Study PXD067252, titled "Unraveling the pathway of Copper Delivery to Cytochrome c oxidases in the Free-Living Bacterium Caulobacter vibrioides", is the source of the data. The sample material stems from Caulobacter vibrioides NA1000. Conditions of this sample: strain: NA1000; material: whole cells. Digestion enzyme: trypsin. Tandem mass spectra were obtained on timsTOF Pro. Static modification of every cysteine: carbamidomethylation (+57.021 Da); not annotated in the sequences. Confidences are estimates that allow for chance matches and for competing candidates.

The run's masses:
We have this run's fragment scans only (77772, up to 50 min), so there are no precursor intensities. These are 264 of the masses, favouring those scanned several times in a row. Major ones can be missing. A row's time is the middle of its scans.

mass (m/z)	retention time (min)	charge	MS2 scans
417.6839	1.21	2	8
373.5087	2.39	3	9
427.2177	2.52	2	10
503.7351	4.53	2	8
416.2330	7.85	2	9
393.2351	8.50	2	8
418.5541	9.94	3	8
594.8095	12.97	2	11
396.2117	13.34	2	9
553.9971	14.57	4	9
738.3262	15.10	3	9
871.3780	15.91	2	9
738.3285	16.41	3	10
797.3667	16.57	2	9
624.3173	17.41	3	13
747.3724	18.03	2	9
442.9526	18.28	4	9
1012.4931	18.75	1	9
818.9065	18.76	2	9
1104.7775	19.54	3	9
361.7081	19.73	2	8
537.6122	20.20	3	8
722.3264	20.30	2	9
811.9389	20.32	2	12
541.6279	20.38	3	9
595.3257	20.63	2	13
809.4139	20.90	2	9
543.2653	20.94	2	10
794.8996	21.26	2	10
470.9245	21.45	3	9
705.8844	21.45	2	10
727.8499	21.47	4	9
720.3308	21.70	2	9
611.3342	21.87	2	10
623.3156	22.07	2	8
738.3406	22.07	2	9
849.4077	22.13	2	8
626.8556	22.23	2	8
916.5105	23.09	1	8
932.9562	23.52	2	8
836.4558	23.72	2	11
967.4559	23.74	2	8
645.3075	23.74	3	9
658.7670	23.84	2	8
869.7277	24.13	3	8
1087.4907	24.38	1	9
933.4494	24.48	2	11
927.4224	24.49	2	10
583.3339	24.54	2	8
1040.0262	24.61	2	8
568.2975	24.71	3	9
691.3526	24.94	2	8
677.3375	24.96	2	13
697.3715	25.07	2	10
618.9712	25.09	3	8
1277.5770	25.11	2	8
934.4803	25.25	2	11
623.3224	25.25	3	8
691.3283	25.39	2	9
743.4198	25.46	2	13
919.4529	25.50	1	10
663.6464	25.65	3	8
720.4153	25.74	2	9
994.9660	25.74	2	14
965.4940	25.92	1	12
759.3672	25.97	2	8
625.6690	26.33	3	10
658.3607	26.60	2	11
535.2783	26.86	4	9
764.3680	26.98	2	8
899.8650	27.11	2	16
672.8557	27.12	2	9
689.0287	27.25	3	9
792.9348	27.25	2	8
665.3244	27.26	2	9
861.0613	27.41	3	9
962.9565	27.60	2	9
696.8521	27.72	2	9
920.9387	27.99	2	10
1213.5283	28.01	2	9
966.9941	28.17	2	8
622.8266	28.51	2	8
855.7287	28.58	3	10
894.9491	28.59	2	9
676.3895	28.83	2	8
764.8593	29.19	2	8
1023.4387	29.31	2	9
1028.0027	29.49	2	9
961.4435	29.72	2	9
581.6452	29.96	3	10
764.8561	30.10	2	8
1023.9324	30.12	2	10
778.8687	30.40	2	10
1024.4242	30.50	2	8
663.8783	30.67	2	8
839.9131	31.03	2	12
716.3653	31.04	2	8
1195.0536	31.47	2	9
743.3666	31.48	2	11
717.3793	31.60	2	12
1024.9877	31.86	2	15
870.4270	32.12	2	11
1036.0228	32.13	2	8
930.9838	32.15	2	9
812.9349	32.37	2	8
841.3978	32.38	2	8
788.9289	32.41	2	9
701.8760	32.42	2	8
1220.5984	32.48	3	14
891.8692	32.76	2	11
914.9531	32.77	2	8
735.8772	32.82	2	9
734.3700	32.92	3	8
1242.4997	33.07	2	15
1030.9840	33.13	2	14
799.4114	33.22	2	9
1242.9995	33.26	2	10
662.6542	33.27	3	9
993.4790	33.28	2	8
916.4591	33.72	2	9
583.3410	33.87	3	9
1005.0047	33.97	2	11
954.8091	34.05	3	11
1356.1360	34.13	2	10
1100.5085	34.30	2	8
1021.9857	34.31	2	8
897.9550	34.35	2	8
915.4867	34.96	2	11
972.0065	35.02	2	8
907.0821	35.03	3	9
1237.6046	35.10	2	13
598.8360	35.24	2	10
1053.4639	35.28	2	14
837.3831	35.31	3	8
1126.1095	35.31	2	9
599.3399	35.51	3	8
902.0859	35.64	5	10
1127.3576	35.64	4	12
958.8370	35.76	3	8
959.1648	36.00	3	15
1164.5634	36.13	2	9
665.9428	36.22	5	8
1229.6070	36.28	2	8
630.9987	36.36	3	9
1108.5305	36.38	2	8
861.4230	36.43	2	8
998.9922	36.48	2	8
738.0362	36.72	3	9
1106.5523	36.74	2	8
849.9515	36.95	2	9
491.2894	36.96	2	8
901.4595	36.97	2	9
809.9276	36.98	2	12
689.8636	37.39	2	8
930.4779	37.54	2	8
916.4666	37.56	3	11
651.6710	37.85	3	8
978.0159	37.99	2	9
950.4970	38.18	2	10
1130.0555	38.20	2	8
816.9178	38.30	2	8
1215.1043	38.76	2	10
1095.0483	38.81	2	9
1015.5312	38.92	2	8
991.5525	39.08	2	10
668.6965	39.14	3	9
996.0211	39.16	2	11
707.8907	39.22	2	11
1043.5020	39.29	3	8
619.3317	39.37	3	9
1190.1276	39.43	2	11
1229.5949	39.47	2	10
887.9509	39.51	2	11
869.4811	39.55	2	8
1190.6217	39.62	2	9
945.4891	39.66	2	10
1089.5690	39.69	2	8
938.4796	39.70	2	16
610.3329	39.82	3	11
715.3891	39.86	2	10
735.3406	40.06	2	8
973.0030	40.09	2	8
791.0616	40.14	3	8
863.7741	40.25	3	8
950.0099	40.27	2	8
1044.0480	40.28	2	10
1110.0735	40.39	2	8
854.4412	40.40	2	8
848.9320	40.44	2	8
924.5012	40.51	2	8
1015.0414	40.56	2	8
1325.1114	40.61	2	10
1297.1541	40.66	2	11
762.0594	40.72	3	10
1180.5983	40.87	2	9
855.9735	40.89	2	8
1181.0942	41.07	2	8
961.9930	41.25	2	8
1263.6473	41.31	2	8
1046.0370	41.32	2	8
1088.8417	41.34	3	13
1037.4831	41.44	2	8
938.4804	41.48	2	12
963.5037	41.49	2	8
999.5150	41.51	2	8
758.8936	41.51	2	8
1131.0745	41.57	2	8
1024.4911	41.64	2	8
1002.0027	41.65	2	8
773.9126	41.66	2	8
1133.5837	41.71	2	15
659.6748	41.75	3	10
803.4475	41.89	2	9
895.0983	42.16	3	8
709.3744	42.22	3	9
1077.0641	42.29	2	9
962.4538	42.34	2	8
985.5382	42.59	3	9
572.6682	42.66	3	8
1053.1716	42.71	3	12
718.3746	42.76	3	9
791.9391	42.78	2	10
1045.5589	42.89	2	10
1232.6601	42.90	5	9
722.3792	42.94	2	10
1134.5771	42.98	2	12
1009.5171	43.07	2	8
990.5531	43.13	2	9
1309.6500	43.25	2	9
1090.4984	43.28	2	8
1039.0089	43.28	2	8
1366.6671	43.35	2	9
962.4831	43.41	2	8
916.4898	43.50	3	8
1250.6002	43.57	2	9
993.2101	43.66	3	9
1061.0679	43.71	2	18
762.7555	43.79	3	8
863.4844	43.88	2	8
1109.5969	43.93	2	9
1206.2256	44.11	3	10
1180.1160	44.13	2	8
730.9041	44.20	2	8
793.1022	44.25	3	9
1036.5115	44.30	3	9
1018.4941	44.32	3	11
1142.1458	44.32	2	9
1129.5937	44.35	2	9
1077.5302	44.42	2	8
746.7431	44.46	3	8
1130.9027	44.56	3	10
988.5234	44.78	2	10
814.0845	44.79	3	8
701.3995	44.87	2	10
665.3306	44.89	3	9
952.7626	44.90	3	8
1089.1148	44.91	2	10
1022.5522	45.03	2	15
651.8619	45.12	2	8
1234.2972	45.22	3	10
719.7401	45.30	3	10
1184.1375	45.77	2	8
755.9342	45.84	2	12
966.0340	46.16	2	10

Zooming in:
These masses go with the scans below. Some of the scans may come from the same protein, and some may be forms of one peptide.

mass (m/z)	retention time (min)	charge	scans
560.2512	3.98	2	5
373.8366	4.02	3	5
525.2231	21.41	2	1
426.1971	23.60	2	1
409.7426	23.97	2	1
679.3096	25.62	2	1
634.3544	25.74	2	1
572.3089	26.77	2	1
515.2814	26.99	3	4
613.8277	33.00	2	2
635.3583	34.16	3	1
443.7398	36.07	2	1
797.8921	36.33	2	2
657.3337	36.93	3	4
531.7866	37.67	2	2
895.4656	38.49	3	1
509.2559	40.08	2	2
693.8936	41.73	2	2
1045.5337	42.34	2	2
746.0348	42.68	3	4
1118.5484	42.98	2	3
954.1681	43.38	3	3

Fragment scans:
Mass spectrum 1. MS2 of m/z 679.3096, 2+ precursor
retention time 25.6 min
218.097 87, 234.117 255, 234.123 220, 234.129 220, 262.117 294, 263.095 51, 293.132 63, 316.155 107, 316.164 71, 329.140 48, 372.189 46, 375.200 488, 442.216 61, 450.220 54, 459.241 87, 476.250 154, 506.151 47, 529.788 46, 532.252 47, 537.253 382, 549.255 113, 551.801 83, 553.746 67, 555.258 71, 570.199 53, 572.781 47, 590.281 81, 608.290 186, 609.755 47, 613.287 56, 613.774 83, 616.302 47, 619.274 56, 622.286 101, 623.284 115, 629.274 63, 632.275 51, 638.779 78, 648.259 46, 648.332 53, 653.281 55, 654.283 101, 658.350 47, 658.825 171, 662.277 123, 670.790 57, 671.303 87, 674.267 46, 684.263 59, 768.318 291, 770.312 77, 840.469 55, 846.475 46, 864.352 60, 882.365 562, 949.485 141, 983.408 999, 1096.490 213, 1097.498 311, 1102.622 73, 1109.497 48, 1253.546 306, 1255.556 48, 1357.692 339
Shortlist: {"NFLTNCASSTDK": 0.99}
Source protein: TadG/vWA-family protein CpaL (cpaL, A0A0H3C404)
Fragment annotation:
450.22  y(4)
537.25  y(5)
608.29  y(6)
768.32  y(7)
882.37  y(8)
983.41  y(9)
622.29  y(11)++
262.12  b(2)
375.20  b(3)
476.25  b(4)
590.28  y(6)-H2O
864.35  y(8)-H2O
613.29  y(11)-H2O++
613.77  y(11)-NH3++
234.12  a(2)
670.79  precursor-NH3++

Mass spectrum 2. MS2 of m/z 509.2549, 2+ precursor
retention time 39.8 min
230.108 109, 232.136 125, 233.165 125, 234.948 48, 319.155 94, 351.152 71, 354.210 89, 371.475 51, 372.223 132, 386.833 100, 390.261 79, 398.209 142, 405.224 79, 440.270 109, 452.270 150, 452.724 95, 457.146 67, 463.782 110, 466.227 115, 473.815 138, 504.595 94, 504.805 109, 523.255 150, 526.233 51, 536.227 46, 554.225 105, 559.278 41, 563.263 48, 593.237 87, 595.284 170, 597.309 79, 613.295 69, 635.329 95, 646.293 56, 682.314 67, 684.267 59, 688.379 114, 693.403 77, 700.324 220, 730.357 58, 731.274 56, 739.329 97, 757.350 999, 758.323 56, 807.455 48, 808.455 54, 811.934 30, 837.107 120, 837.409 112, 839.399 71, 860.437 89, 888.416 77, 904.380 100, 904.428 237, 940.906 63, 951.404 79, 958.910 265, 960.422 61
Shortlist: {"LFGSFFDGK": 0.99}
Source protein: Zinc metalloprotease (CCNA_02914, A0A0H3CAA6)
Fragment annotation:
319.16  y(3)
466.23  y(4)
613.30  y(5)
700.32  y(6)
757.35  y(7)
904.43  y(8)
595.28  y(5)-H2O
682.31  y(6)-H2O
739.33  y(7)-H2O
233.17  a(2)

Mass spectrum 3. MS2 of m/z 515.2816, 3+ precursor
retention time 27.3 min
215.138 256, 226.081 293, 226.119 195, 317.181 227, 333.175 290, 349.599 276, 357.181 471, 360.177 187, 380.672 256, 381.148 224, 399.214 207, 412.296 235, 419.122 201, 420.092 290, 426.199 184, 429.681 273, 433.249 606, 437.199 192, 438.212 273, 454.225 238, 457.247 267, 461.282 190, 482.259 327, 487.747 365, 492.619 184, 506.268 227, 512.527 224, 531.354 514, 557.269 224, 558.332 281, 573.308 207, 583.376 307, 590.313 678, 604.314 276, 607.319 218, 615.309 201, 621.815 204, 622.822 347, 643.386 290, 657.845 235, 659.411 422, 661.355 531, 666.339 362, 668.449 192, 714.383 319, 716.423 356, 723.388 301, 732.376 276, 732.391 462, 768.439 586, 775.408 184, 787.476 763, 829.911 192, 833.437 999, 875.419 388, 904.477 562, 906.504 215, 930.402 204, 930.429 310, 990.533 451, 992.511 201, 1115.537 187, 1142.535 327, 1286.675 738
Shortlist: {"VLALDQATAAEKDAK": 0.99}
Source protein: Pilus assembly protein CpaB (cpaB, A0A0H3CC71)
Fragment annotation:
333.18  y(3)
590.31  y(5)
661.36  y(6)
732.39  y(7)
833.44  y(8)
904.48  y(9)
666.34  y(13)++
482.26  y(14)+++
714.38  y(7)-H2O
621.82  y(12)-H2O++

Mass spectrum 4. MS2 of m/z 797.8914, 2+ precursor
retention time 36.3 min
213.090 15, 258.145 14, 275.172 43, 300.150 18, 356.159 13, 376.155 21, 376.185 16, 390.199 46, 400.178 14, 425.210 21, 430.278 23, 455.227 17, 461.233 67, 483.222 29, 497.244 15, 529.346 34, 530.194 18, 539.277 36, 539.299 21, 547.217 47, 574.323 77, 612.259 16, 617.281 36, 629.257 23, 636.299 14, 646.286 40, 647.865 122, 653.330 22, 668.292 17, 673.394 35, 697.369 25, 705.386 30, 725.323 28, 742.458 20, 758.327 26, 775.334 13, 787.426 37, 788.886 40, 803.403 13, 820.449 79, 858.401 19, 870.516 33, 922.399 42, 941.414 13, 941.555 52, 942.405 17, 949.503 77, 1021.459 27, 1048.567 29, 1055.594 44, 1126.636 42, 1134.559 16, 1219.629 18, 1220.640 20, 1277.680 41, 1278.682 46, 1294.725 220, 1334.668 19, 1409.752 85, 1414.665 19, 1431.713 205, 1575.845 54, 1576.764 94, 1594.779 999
Shortlist: {"YPDGNVEFVIADQK": 0.99}
Source protein: Cytochrome c-type biogenesis protein CcmE (ccmE, B8H1L5)
Fragment annotation:
275.17  y(2)
390.20  y(3)
461.23  y(4)
574.32  y(5)
673.39  y(6)
820.45  y(7)
949.50  y(8)
1048.57  y(9)
1219.63  y(11)
1334.67  y(12)
1431.71  y(13)
376.16  b(3)
547.22  b(5)
646.29  b(6)
775.33  b(7)
922.40  b(8)
1021.46  b(9)
1134.56  b(10)
258.15  y(2)-NH3
1414.67  y(13)-NH3
530.19  b(5)-NH3
629.26  b(6)-NH3
788.89  precursor-H2O++
1594.78  precursor
483.22  internal PDGNV
1220.64  y(11) 13C
Likely also present: LADPAANAQNVVALAR, 2+, precursor 797.44. Ions: y(4) 430.28, y(5) 529.35, b(7) 653.33, y(7) 742.46, y(8) 870.52, y(9) 941.56, y(10) 1055.59, y(11) 1126.64, y(13) 1294.73, y(14) 1409.75

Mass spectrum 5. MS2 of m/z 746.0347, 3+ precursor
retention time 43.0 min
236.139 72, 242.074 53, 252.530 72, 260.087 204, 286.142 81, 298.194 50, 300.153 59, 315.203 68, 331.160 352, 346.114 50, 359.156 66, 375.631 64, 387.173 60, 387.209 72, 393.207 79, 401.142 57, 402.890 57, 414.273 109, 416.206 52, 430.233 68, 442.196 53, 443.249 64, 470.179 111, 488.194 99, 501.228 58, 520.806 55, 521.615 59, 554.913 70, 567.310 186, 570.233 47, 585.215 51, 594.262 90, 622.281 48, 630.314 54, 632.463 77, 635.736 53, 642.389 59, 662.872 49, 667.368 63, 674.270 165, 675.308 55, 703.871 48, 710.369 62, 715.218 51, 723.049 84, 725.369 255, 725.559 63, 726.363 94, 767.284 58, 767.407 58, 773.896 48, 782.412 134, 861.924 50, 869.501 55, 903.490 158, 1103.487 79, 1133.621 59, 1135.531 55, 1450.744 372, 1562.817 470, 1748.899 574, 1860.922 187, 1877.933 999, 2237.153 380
Shortlist: {"DSGVEWLGQMPAHWEVVPAK": 0.90}
Source protein: Type I restriction-modification system specificity subunit (CCNA_00657, A0A0H3C7H7)
Fragment annotation:
315.20  y(3)
414.27  y(4)
642.39  y(6)
1133.62  y(10)
567.31  y(10)++
725.37  y(13)++
1562.82  y(14)
1748.90  y(15)
1877.93  y(16)
260.09  b(3)
359.16  b(4)
488.19  b(5)
674.27  b(6)
1103.49  b(10)
1860.92  y(16)-NH3
242.07  b(3)-H2O
331.16  a(4)
286.14  internal GVE

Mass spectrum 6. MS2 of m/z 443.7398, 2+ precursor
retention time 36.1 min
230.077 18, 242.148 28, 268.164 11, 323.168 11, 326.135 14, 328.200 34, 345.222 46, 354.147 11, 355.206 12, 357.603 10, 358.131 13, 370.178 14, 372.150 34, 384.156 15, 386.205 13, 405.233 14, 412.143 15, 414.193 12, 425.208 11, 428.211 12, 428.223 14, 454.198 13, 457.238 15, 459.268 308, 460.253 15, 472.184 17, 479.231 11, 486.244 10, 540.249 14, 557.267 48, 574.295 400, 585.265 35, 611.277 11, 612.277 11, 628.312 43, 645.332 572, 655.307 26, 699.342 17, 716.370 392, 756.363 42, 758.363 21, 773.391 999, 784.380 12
Shortlist: {"AVAGENAVR": 0.90}
Source protein: a variant or close relative of Aminoacyl-histidine dipeptidase (CCNA_03127, A0A0H3CE08)
Fragment annotation:
345.22  y(3)
459.27  y(4)
645.33  y(6)
323.17  y(6)++
716.37  y(7)
242.15  b(3)
428.21  b(5)
328.20  y(3)-NH3
628.31  y(6)-NH3
699.34  y(7)-NH3
372.15  internal AGEN

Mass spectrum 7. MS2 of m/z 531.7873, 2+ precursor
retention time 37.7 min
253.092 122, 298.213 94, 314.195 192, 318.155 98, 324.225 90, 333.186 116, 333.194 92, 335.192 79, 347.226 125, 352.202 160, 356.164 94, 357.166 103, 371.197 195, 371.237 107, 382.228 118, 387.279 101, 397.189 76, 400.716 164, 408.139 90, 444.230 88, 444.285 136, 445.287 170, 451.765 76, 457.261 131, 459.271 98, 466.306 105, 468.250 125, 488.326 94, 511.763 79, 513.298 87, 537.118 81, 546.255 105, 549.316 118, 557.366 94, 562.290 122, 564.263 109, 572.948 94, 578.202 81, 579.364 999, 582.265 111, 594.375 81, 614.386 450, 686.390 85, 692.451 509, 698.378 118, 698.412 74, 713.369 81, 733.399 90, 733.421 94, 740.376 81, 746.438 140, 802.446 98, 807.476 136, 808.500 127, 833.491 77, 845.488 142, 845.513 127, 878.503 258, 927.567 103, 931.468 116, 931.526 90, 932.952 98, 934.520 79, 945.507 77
Shortlist: {"MSMVGLPLSK": 0.90}
Source protein: Uncharacterized protein (CCNA_02377, A0A0H3CAB0)
Fragment annotation:
347.23  y(3)
444.29  y(4)
557.37  y(5)
614.39  y(6)
931.53  y(9)
457.26  y(9)-H2O++

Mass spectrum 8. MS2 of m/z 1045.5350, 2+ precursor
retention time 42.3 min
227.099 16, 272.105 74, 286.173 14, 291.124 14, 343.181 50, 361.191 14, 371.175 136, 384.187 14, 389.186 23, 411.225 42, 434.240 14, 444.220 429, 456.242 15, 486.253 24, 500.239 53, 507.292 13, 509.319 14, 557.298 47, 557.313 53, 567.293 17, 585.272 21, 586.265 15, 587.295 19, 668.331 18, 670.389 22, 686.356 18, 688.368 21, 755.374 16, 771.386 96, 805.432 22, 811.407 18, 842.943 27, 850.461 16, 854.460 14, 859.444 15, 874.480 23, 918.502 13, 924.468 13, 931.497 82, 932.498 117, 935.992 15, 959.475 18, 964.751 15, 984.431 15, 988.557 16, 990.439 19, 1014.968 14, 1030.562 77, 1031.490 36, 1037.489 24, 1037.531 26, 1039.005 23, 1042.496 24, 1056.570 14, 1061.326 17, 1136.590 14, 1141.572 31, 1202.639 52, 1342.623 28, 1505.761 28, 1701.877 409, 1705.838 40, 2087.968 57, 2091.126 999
Shortlist: {"AMSVPVTSDTAVGGFILPGDR": 0.99}
Source protein: Pilus assembly protein CpaB (cpaB, A0A0H3CC71)
Fragment annotation:
444.22  y(4)
670.39  y(6)
874.48  y(8)
931.50  y(9)
1030.56  y(10)
1505.76  y(15)
1701.88  y(17)
389.19  b(4)
686.36  b(7)
272.11  b(3)-H2O
371.18  b(4)-H2O
567.29  b(6)-H2O
755.37  b(8)-H2O
1042.50  b(11)-H2O
361.19  a(4)
500.24  internal PVTSD

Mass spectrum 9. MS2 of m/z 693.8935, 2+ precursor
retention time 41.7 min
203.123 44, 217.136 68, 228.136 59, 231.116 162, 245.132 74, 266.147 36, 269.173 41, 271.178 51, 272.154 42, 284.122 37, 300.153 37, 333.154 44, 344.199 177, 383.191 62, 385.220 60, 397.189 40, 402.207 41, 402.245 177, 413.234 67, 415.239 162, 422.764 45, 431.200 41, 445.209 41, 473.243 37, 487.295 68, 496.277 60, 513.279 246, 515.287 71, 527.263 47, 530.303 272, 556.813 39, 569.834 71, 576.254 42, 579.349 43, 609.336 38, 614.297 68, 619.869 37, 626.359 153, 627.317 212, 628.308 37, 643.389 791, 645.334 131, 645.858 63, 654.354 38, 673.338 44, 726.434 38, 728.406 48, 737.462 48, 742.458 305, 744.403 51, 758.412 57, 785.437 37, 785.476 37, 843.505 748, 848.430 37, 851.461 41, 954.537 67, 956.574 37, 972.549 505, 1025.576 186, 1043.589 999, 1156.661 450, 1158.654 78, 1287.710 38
Shortlist: {"VMIAETVLQNIR": 0.99}
Source protein: Pilus assembly protein CpaB (cpaB, A0A0H3CC71)
Fragment annotation:
402.25  y(3)
530.30  y(4)
643.39  y(5)
742.46  y(6)
843.51  y(7)
972.55  y(8)
1043.59  y(9)
1156.66  y(10)
1287.71  y(11)
231.12  b(2)
344.20  b(3)
415.24  b(4)
645.33  b(6)
744.40  b(7)
271.18  y(2)-NH3
385.22  y(3)-NH3
513.28  y(4)-NH3
626.36  y(5)-NH3
954.54  y(8)-H2O
1025.58  y(9)-H2O
569.83  y(10)-H2O++
627.32  b(6)-H2O
203.12  a(2)
217.14  internal MI-CO
228.14  internal NI
245.13  internal MI
445.21  internal MIAE

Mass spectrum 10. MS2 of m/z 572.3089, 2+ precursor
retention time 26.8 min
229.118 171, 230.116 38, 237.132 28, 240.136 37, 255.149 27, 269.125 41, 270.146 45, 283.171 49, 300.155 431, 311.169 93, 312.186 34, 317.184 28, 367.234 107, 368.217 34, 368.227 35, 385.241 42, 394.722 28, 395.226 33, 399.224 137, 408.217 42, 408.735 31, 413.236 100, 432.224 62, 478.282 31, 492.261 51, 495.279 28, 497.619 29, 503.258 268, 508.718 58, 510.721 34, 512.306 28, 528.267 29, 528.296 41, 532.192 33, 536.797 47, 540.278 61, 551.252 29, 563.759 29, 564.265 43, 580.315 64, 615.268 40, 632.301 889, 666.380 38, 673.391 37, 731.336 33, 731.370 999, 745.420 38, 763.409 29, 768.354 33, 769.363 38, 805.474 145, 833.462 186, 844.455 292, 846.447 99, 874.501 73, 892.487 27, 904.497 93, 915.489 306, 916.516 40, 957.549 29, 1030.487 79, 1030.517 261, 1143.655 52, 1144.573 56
Shortlist: {"IDALVEAQER": 0.90}
Source protein: Type I restriction-modification system specificity subunit (CCNA_00657, A0A0H3C7H7)
Fragment annotation:
432.22  y(3)
503.26  y(4)
632.30  y(5)
731.37  y(6)
844.46  y(7)
915.49  y(8)
1030.52  y(9)
229.12  b(2)
300.16  b(3)
413.24  b(4)
512.31  b(5)
615.27  y(5)-NH3
395.23  b(4)-H2O
399.22  internal DALV

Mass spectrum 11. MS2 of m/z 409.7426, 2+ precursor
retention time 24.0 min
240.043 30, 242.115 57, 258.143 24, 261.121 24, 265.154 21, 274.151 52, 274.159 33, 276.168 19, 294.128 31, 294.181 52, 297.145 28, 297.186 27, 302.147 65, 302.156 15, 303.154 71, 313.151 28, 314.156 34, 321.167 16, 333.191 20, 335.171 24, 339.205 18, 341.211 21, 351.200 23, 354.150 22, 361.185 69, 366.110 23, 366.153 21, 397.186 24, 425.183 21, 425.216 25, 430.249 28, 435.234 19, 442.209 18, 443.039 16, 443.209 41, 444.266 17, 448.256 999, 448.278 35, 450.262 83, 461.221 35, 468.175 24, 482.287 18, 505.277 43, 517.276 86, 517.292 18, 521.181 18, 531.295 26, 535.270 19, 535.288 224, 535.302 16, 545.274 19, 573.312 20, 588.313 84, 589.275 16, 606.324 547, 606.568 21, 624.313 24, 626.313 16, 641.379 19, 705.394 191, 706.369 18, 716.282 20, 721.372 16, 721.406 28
Shortlist: {"IVASPGFK": 0.99}
Source protein: Aminoacyl-histidine dipeptidase (CCNA_03127, A0A0H3CE08)
Fragment annotation:
294.18  y(2)
351.20  y(3)
448.26  y(4)
535.29  y(5)
606.32  y(6)
705.39  y(7)
276.17  y(2)-H2O
333.19  y(3)-H2O
430.25  y(4)-H2O
517.28  y(5)-H2O
588.31  y(6)-H2O
242.12  internal SPG
258.14  internal VAS
313.15  internal ASPG

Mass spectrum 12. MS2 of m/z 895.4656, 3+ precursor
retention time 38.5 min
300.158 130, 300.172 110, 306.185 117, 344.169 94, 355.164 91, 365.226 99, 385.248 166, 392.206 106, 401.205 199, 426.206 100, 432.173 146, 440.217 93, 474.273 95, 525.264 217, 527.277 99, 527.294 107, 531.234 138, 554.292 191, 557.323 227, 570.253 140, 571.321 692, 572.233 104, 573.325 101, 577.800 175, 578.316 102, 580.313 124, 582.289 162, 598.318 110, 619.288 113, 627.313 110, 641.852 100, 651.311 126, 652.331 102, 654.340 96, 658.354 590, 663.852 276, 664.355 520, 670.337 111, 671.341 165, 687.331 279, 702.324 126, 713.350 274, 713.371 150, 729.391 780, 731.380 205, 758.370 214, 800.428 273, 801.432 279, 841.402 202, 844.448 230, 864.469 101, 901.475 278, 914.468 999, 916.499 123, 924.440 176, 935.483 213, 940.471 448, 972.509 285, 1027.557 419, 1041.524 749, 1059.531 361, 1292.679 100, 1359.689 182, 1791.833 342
Shortlist: {"VSTQDGVATVTLADPTTLNAASPEVAR": 0.90}
Source protein: Enoyl-CoA hydratase (CCNA_01927, A0A0H3C7R8)
Fragment annotation:
474.27  y(4)
571.32  y(5)
658.35  y(6)
729.39  y(7)
800.43  y(8)
914.47  y(9)
1027.56  y(10)
663.85  y(13)++
687.33  b(7)
758.37  b(8)
1059.53  b(11)
554.29  y(5)-NH3
392.21  y(8)-NH3++
570.25  b(6)-H2O
841.40  b(9)-H2O
940.47  b(10)-H2O
1041.52  b(11)-H2O
300.16  internal LAD
385.25  internal VTLA
401.21  internal TLAD
432.17  internal STQD
598.32  internal PTTLNA
801.43  y(8) 13C

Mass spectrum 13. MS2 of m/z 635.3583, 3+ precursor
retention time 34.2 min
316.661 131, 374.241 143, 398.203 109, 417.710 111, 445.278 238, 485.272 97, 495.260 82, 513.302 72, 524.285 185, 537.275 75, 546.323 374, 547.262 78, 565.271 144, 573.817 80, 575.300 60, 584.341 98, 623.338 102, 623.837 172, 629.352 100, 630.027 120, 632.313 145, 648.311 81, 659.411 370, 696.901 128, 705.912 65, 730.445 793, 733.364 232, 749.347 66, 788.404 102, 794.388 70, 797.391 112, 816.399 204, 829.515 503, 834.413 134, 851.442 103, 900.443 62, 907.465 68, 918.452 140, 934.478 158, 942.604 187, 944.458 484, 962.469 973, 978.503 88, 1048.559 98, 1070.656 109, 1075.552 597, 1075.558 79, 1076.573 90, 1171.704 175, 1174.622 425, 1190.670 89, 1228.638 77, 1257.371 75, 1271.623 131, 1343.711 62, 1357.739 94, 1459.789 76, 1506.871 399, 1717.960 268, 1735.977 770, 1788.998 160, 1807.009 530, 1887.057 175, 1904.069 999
Shortlist: {"PAGATPHTTQIVALTAGAVK": 0.99}
Source protein: Aminoacyl-histidine dipeptidase (CCNA_03127, A0A0H3CE08)
Fragment annotation:
374.24  y(4)
445.28  y(5)
546.32  y(6)
659.41  y(7)
730.45  y(8)
829.52  y(9)
942.60  y(10)
1070.66  y(11)
1171.70  y(12)
1506.87  y(15)
1735.98  y(18)
1807.01  y(19)
398.20  b(5)
495.26  b(6)
632.31  b(7)
316.66  b(7)++
733.36  b(8)
834.41  b(9)
417.71  b(9)++
962.47  b(10)
1075.55  b(11)
1174.62  b(12)
623.34  b(13)++
1459.79  b(15)
696.90  y(14)-NH3++
1717.96  y(18)-H2O
1789.00  y(19)-H2O
816.40  b(9)-H2O
944.46  b(10)-H2O
1228.64  b(13)-NH3
934.48  a(10)
629.35  precursor-H2O+++
1904.07  precursor
565.27  internal PHTTQ

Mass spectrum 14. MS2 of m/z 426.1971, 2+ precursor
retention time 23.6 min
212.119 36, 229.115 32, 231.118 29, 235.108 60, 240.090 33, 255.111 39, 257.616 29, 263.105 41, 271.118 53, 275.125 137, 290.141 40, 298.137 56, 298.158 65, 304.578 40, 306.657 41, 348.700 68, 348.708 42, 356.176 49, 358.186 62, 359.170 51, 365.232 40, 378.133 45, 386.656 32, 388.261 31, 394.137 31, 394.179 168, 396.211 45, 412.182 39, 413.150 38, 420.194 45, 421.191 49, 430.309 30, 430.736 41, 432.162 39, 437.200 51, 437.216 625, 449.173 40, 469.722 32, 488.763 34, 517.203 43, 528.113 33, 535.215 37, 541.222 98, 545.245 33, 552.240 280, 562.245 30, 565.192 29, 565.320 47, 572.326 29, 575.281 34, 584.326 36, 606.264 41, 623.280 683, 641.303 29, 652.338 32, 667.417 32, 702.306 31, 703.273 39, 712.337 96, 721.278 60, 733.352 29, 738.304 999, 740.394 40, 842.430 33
Shortlist: {"LDADFDR": 0.99}
Source protein: Aminoacyl-histidine dipeptidase (CCNA_03127, A0A0H3CE08)
Fragment annotation:
290.14  y(2)
437.22  y(3)
552.24  y(4)
623.28  y(5)
738.30  y(6)
229.12  b(2)
562.25  b(5)
420.19  y(3)-NH3
535.22  y(4)-NH3
721.28  y(6)-NH3

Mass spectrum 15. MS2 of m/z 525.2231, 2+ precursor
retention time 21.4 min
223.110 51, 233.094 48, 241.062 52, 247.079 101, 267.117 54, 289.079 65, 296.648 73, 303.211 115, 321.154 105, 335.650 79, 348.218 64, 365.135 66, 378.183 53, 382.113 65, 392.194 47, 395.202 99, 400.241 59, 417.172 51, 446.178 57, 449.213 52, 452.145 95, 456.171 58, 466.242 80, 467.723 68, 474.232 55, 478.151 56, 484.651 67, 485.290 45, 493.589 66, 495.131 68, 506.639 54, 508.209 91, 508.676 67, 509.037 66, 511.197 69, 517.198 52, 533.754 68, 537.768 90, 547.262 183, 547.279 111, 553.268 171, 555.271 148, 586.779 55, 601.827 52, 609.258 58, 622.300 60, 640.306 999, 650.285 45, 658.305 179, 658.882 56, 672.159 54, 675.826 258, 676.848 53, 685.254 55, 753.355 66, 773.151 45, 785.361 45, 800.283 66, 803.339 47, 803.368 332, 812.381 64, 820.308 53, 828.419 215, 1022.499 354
Shortlist: {"DMYSSAGYR": 0.99}
Source protein: Type I restriction-modification system specificity subunit (CCNA_00657, A0A0H3C7H7)
Fragment annotation:
395.20  y(3)
466.24  y(4)
553.27  y(5)
640.31  y(6)
803.37  y(7)
247.08  b(2)
321.15  y(2)-NH3
378.18  y(3)-NH3
449.21  y(4)-NH3
622.30  y(6)-H2O
785.36  y(7)-H2O

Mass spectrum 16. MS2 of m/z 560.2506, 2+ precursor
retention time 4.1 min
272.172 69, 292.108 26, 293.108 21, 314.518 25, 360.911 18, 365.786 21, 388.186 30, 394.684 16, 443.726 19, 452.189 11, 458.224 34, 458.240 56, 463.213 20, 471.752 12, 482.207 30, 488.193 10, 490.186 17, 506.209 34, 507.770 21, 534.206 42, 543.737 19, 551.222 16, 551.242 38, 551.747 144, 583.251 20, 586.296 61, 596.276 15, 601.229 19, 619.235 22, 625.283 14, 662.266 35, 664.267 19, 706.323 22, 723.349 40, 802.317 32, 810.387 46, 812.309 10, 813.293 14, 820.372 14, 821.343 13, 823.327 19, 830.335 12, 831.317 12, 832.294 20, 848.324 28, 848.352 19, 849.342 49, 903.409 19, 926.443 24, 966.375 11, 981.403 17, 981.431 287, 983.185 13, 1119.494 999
Shortlist: {"HDERYM(ox)PR": 0.60}
Source protein: Cytochrome c-type biogenesis protein CcmE (ccmE, B8H1L5), if the peptide is right
Fragment annotation:
272.17  y(2)
848.32  b(6)
830.34  b(6)-H2O
831.32  b(6)-NH3
551.24  precursor-H2O++
551.75  precursor-NH3++
1119.49  precursor
Likely also present: HGNSHQGEPR, 2+, precursor 559.76. Ions: y(4) 458.24, y(5) 586.30, y(6) 723.35, y(7) 810.39

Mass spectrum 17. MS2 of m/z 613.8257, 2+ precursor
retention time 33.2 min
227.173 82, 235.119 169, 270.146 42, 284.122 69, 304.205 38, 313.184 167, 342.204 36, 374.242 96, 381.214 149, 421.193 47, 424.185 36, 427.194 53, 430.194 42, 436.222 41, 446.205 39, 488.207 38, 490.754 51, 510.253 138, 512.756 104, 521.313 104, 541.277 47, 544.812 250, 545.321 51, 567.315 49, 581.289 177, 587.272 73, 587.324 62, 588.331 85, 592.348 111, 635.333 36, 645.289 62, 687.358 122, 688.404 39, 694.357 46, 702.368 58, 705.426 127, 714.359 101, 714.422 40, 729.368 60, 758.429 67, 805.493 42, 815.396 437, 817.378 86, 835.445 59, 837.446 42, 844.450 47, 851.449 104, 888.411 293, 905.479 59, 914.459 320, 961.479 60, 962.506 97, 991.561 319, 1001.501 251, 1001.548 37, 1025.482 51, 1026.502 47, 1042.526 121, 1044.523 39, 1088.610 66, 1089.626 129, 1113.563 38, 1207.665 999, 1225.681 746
Shortlist: {"LAQVSFAEAYK": 0.99}
Source protein: Uncharacterized protein (CCNA_02377, A0A0H3CAB0)
Fragment annotation:
381.21  y(3)
510.25  y(4)
581.29  y(5)
815.40  y(7)
914.46  y(8)
1042.53  y(9)
1113.56  y(10)
313.18  b(3)
1025.48  y(9)-NH3
512.76  y(9)-H2O++

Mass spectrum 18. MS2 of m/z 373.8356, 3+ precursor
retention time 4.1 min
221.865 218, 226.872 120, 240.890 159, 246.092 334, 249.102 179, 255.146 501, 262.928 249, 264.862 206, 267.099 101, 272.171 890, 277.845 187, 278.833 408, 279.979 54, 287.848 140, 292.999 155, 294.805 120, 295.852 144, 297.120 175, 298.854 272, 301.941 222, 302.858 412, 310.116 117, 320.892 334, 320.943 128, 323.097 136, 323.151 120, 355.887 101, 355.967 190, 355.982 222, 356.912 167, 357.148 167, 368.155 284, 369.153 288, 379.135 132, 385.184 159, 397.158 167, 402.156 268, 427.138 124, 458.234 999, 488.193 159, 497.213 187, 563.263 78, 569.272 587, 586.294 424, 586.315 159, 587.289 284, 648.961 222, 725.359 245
Shortlist: {"HDERYM(ox)PR": 0.60}
Source protein: Cytochrome c-type biogenesis protein CcmE (ccmE, B8H1L5), if the peptide is right
Fragment annotation:
272.17  y(2)
255.15  y(2)-NH3
368.16  precursor-NH3+++

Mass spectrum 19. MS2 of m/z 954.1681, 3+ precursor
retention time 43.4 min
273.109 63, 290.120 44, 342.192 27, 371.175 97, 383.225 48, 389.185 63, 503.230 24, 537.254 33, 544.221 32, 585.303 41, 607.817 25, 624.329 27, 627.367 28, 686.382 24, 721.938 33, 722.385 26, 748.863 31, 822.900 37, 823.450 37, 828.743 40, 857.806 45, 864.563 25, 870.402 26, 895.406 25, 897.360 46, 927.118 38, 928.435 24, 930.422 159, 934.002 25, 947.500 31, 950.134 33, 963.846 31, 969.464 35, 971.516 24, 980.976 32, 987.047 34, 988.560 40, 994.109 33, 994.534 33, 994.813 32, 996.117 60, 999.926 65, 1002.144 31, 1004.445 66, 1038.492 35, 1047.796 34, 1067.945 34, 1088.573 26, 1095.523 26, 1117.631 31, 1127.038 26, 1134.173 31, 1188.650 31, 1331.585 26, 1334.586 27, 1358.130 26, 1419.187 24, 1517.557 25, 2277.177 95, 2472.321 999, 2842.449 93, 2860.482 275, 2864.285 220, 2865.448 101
Shortlist: {"AMSVPVTSDTAVGGFILPGDRVDVLSTR": 0.60}
Source protein: Pilus assembly protein CpaB (cpaB, A0A0H3CC71), if the peptide is right
Fragment annotation:
607.82  y(11)++
987.05  y(19)++
2472.32  y(24)
290.12  b(3)
389.19  b(4)
585.30  b(6)
371.18  b(4)-H2O
870.40  b(9)-H2O
2860.48  precursor

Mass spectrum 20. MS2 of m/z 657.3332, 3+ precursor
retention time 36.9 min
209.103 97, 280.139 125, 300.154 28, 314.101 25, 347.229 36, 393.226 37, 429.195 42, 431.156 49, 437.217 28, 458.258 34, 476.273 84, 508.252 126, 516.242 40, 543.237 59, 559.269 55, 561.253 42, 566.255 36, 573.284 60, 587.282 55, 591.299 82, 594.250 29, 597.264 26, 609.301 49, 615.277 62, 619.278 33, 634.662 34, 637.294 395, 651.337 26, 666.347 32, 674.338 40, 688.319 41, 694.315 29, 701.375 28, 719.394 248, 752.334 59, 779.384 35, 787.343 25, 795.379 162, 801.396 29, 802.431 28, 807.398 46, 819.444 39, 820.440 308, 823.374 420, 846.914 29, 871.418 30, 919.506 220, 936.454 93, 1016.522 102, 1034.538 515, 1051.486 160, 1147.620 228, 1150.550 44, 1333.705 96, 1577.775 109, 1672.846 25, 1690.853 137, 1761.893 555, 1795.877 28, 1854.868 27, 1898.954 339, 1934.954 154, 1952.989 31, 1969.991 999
Shortlist: {"AHALDEWIDVTKDESLK": 0.99}
Source protein: Aminoacyl-histidine dipeptidase (CCNA_03127, A0A0H3CE08)
Fragment annotation:
347.23  y(3)
476.27  y(4)
591.30  y(5)
719.39  y(6)
820.44  y(7)
919.51  y(8)
1034.54  y(9)
1147.62  y(10)
1333.71  y(11)
1577.78  y(13)
1690.85  y(14)
1761.89  y(15)
1898.95  y(16)
209.10  b(2)
280.14  b(3)
393.23  b(4)
508.25  b(5)
637.29  b(6)
823.37  b(7)
936.45  b(8)
1051.49  b(9)
1150.55  b(10)
458.26  y(4)-H2O
573.28  y(5)-H2O
802.43  y(7)-H2O
1016.52  y(9)-H2O
1672.85  y(14)-H2O
619.28  b(6)-H2O
609.30  a(6)
795.38  a(7)
651.34  precursor-H2O+++
1969.99  precursor
300.15  internal ALD
429.20  internal ALDE
431.16  internal DEW
437.22  internal HALD

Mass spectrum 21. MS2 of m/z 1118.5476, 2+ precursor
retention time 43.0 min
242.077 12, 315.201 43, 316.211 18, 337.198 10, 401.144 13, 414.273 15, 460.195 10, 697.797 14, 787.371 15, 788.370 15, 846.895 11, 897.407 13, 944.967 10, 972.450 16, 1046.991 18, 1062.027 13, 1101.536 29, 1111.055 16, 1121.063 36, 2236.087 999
Shortlist: {"DSGVEWLGQMPAHWEVVPAK": 0.60}
Source protein: Type I restriction-modification system specificity subunit (CCNA_00657, A0A0H3C7H7), if the peptide is right
Fragment annotation:
315.20  y(3)
414.27  y(4)
787.37  b(7)
972.45  b(9)
242.08  b(3)-H2O
2236.09  precursor
788.37  b(7) 13C

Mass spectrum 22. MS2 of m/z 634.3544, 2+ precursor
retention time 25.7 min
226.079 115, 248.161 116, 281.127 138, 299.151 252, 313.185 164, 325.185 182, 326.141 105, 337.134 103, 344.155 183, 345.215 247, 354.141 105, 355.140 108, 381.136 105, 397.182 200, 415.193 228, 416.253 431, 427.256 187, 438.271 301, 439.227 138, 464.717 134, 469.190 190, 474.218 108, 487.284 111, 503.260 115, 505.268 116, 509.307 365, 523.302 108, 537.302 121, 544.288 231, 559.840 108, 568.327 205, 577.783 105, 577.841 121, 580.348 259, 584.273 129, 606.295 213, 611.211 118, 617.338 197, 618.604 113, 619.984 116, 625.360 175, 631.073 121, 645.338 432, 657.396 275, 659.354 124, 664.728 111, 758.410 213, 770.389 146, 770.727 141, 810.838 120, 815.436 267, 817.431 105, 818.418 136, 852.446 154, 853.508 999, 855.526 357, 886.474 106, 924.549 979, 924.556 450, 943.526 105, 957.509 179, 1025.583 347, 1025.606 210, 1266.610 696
Shortlist: {"NQTAPVQLAPTK": 0.99}
Source protein: Zinc metalloprotease (CCNA_02914, A0A0H3CAA6)
Fragment annotation:
248.16  y(2)
345.22  y(3)
416.25  y(4)
657.40  y(6)
853.51  y(8)
427.26  y(8)++
924.55  y(9)
1025.61  y(10)
344.16  b(3)
415.19  b(4)
852.45  b(8)
568.33  y(11)-H2O++
226.08  b(2)-NH3
326.14  b(3)-H2O
397.18  b(4)-H2O
625.36  precursor-H2O++
313.19  internal QLA
325.19  internal PVQ
438.27  internal PVQL
509.31  internal PVQLA

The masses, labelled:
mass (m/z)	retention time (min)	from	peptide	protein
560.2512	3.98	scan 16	HDERYM(ox)PR (uncertain)	ccmE, if the peptide is right
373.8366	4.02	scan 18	HDERYM(ox)PR (uncertain)	ccmE, if the peptide is right
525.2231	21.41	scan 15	DMYSSAGYR	Type I restriction-modification system specificity subunit (A0A0H3C7H7)
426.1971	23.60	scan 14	LDADFDR	Aminoacyl-histidine dipeptidase (A0A0H3CE08)
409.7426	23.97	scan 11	IVASPGFK	Aminoacyl-histidine dipeptidase (A0A0H3CE08)
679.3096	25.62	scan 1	NFLTNCASSTDK	cpaL
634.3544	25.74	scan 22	NQTAPVQLAPTK	Zinc metalloprotease (A0A0H3CAA6)
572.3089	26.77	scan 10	IDALVEAQER	Type I restriction-modification system specificity subunit (A0A0H3C7H7)
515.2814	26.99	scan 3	VLALDQATAAEKDAK	cpaB
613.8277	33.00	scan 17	LAQVSFAEAYK	Uncharacterized protein (A0A0H3CAB0)
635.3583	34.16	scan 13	PAGATPHTTQIVALTAGAVK	Aminoacyl-histidine dipeptidase (A0A0H3CE08)
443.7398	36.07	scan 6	AVAGENAVR	a variant or close relative of Aminoacyl-histidine dipeptidase (A0A0H3CE08)
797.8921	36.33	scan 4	YPDGNVEFVIADQK	ccmE
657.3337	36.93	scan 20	AHALDEWIDVTKDESLK	Aminoacyl-histidine dipeptidase (A0A0H3CE08)
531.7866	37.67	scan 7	MSMVGLPLSK	Uncharacterized protein (A0A0H3CAB0)
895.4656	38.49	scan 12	VSTQDGVATVTLADPTTLNAASPEVAR	Enoyl-CoA hydratase (A0A0H3C7R8)
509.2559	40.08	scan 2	LFGSFFDGK	Zinc metalloprotease (A0A0H3CAA6)
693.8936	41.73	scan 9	VMIAETVLQNIR	cpaB
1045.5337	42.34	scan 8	AMSVPVTSDTAVGGFILPGDR	cpaB
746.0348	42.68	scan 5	DSGVEWLGQMPAHWEVVPAK	Type I restriction-modification system specificity subunit (A0A0H3C7H7)
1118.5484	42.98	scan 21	DSGVEWLGQMPAHWEVVPAK (uncertain)	Type I restriction-modification system specificity subunit (A0A0H3C7H7), if the peptide is right
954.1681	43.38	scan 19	AMSVPVTSDTAVGGFILPGDRVDVLSTR (uncertain)	cpaB, if the peptide is right

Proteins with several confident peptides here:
- Scans 2 and 22: 2 peptides of Zinc metalloprotease (CCNA_02914, A0A0H3CAA6). These scans cover residues 129-140 and 504-512 of its 543 residues.
- Scans 3, 8 and 9: 3 peptides of Pilus assembly protein CpaB (cpaB, A0A0H3CC71). These scans cover residues 162-182 and 201-227 of its 297 residues. Scan 19 may belong here too.
- Scans 5, 10 and 15: 3 peptides of Type I restriction-modification system specificity subunit (CCNA_00657, A0A0H3C7H7). These scans cover residues 190-199, 228-247 and 265-273 of its 450 residues. Scan 21 may belong here too.
- Scans 6, 11, 13, 14 and 20: 5 peptides of Aminoacyl-histidine dipeptidase (CCNA_03127, A0A0H3CE08) or of its close relatives.
- Scans 7 and 17: 2 peptides of Uncharacterized protein (CCNA_02377, A0A0H3CAB0). These scans cover residues 62-72 and 172-181 of its 240 residues.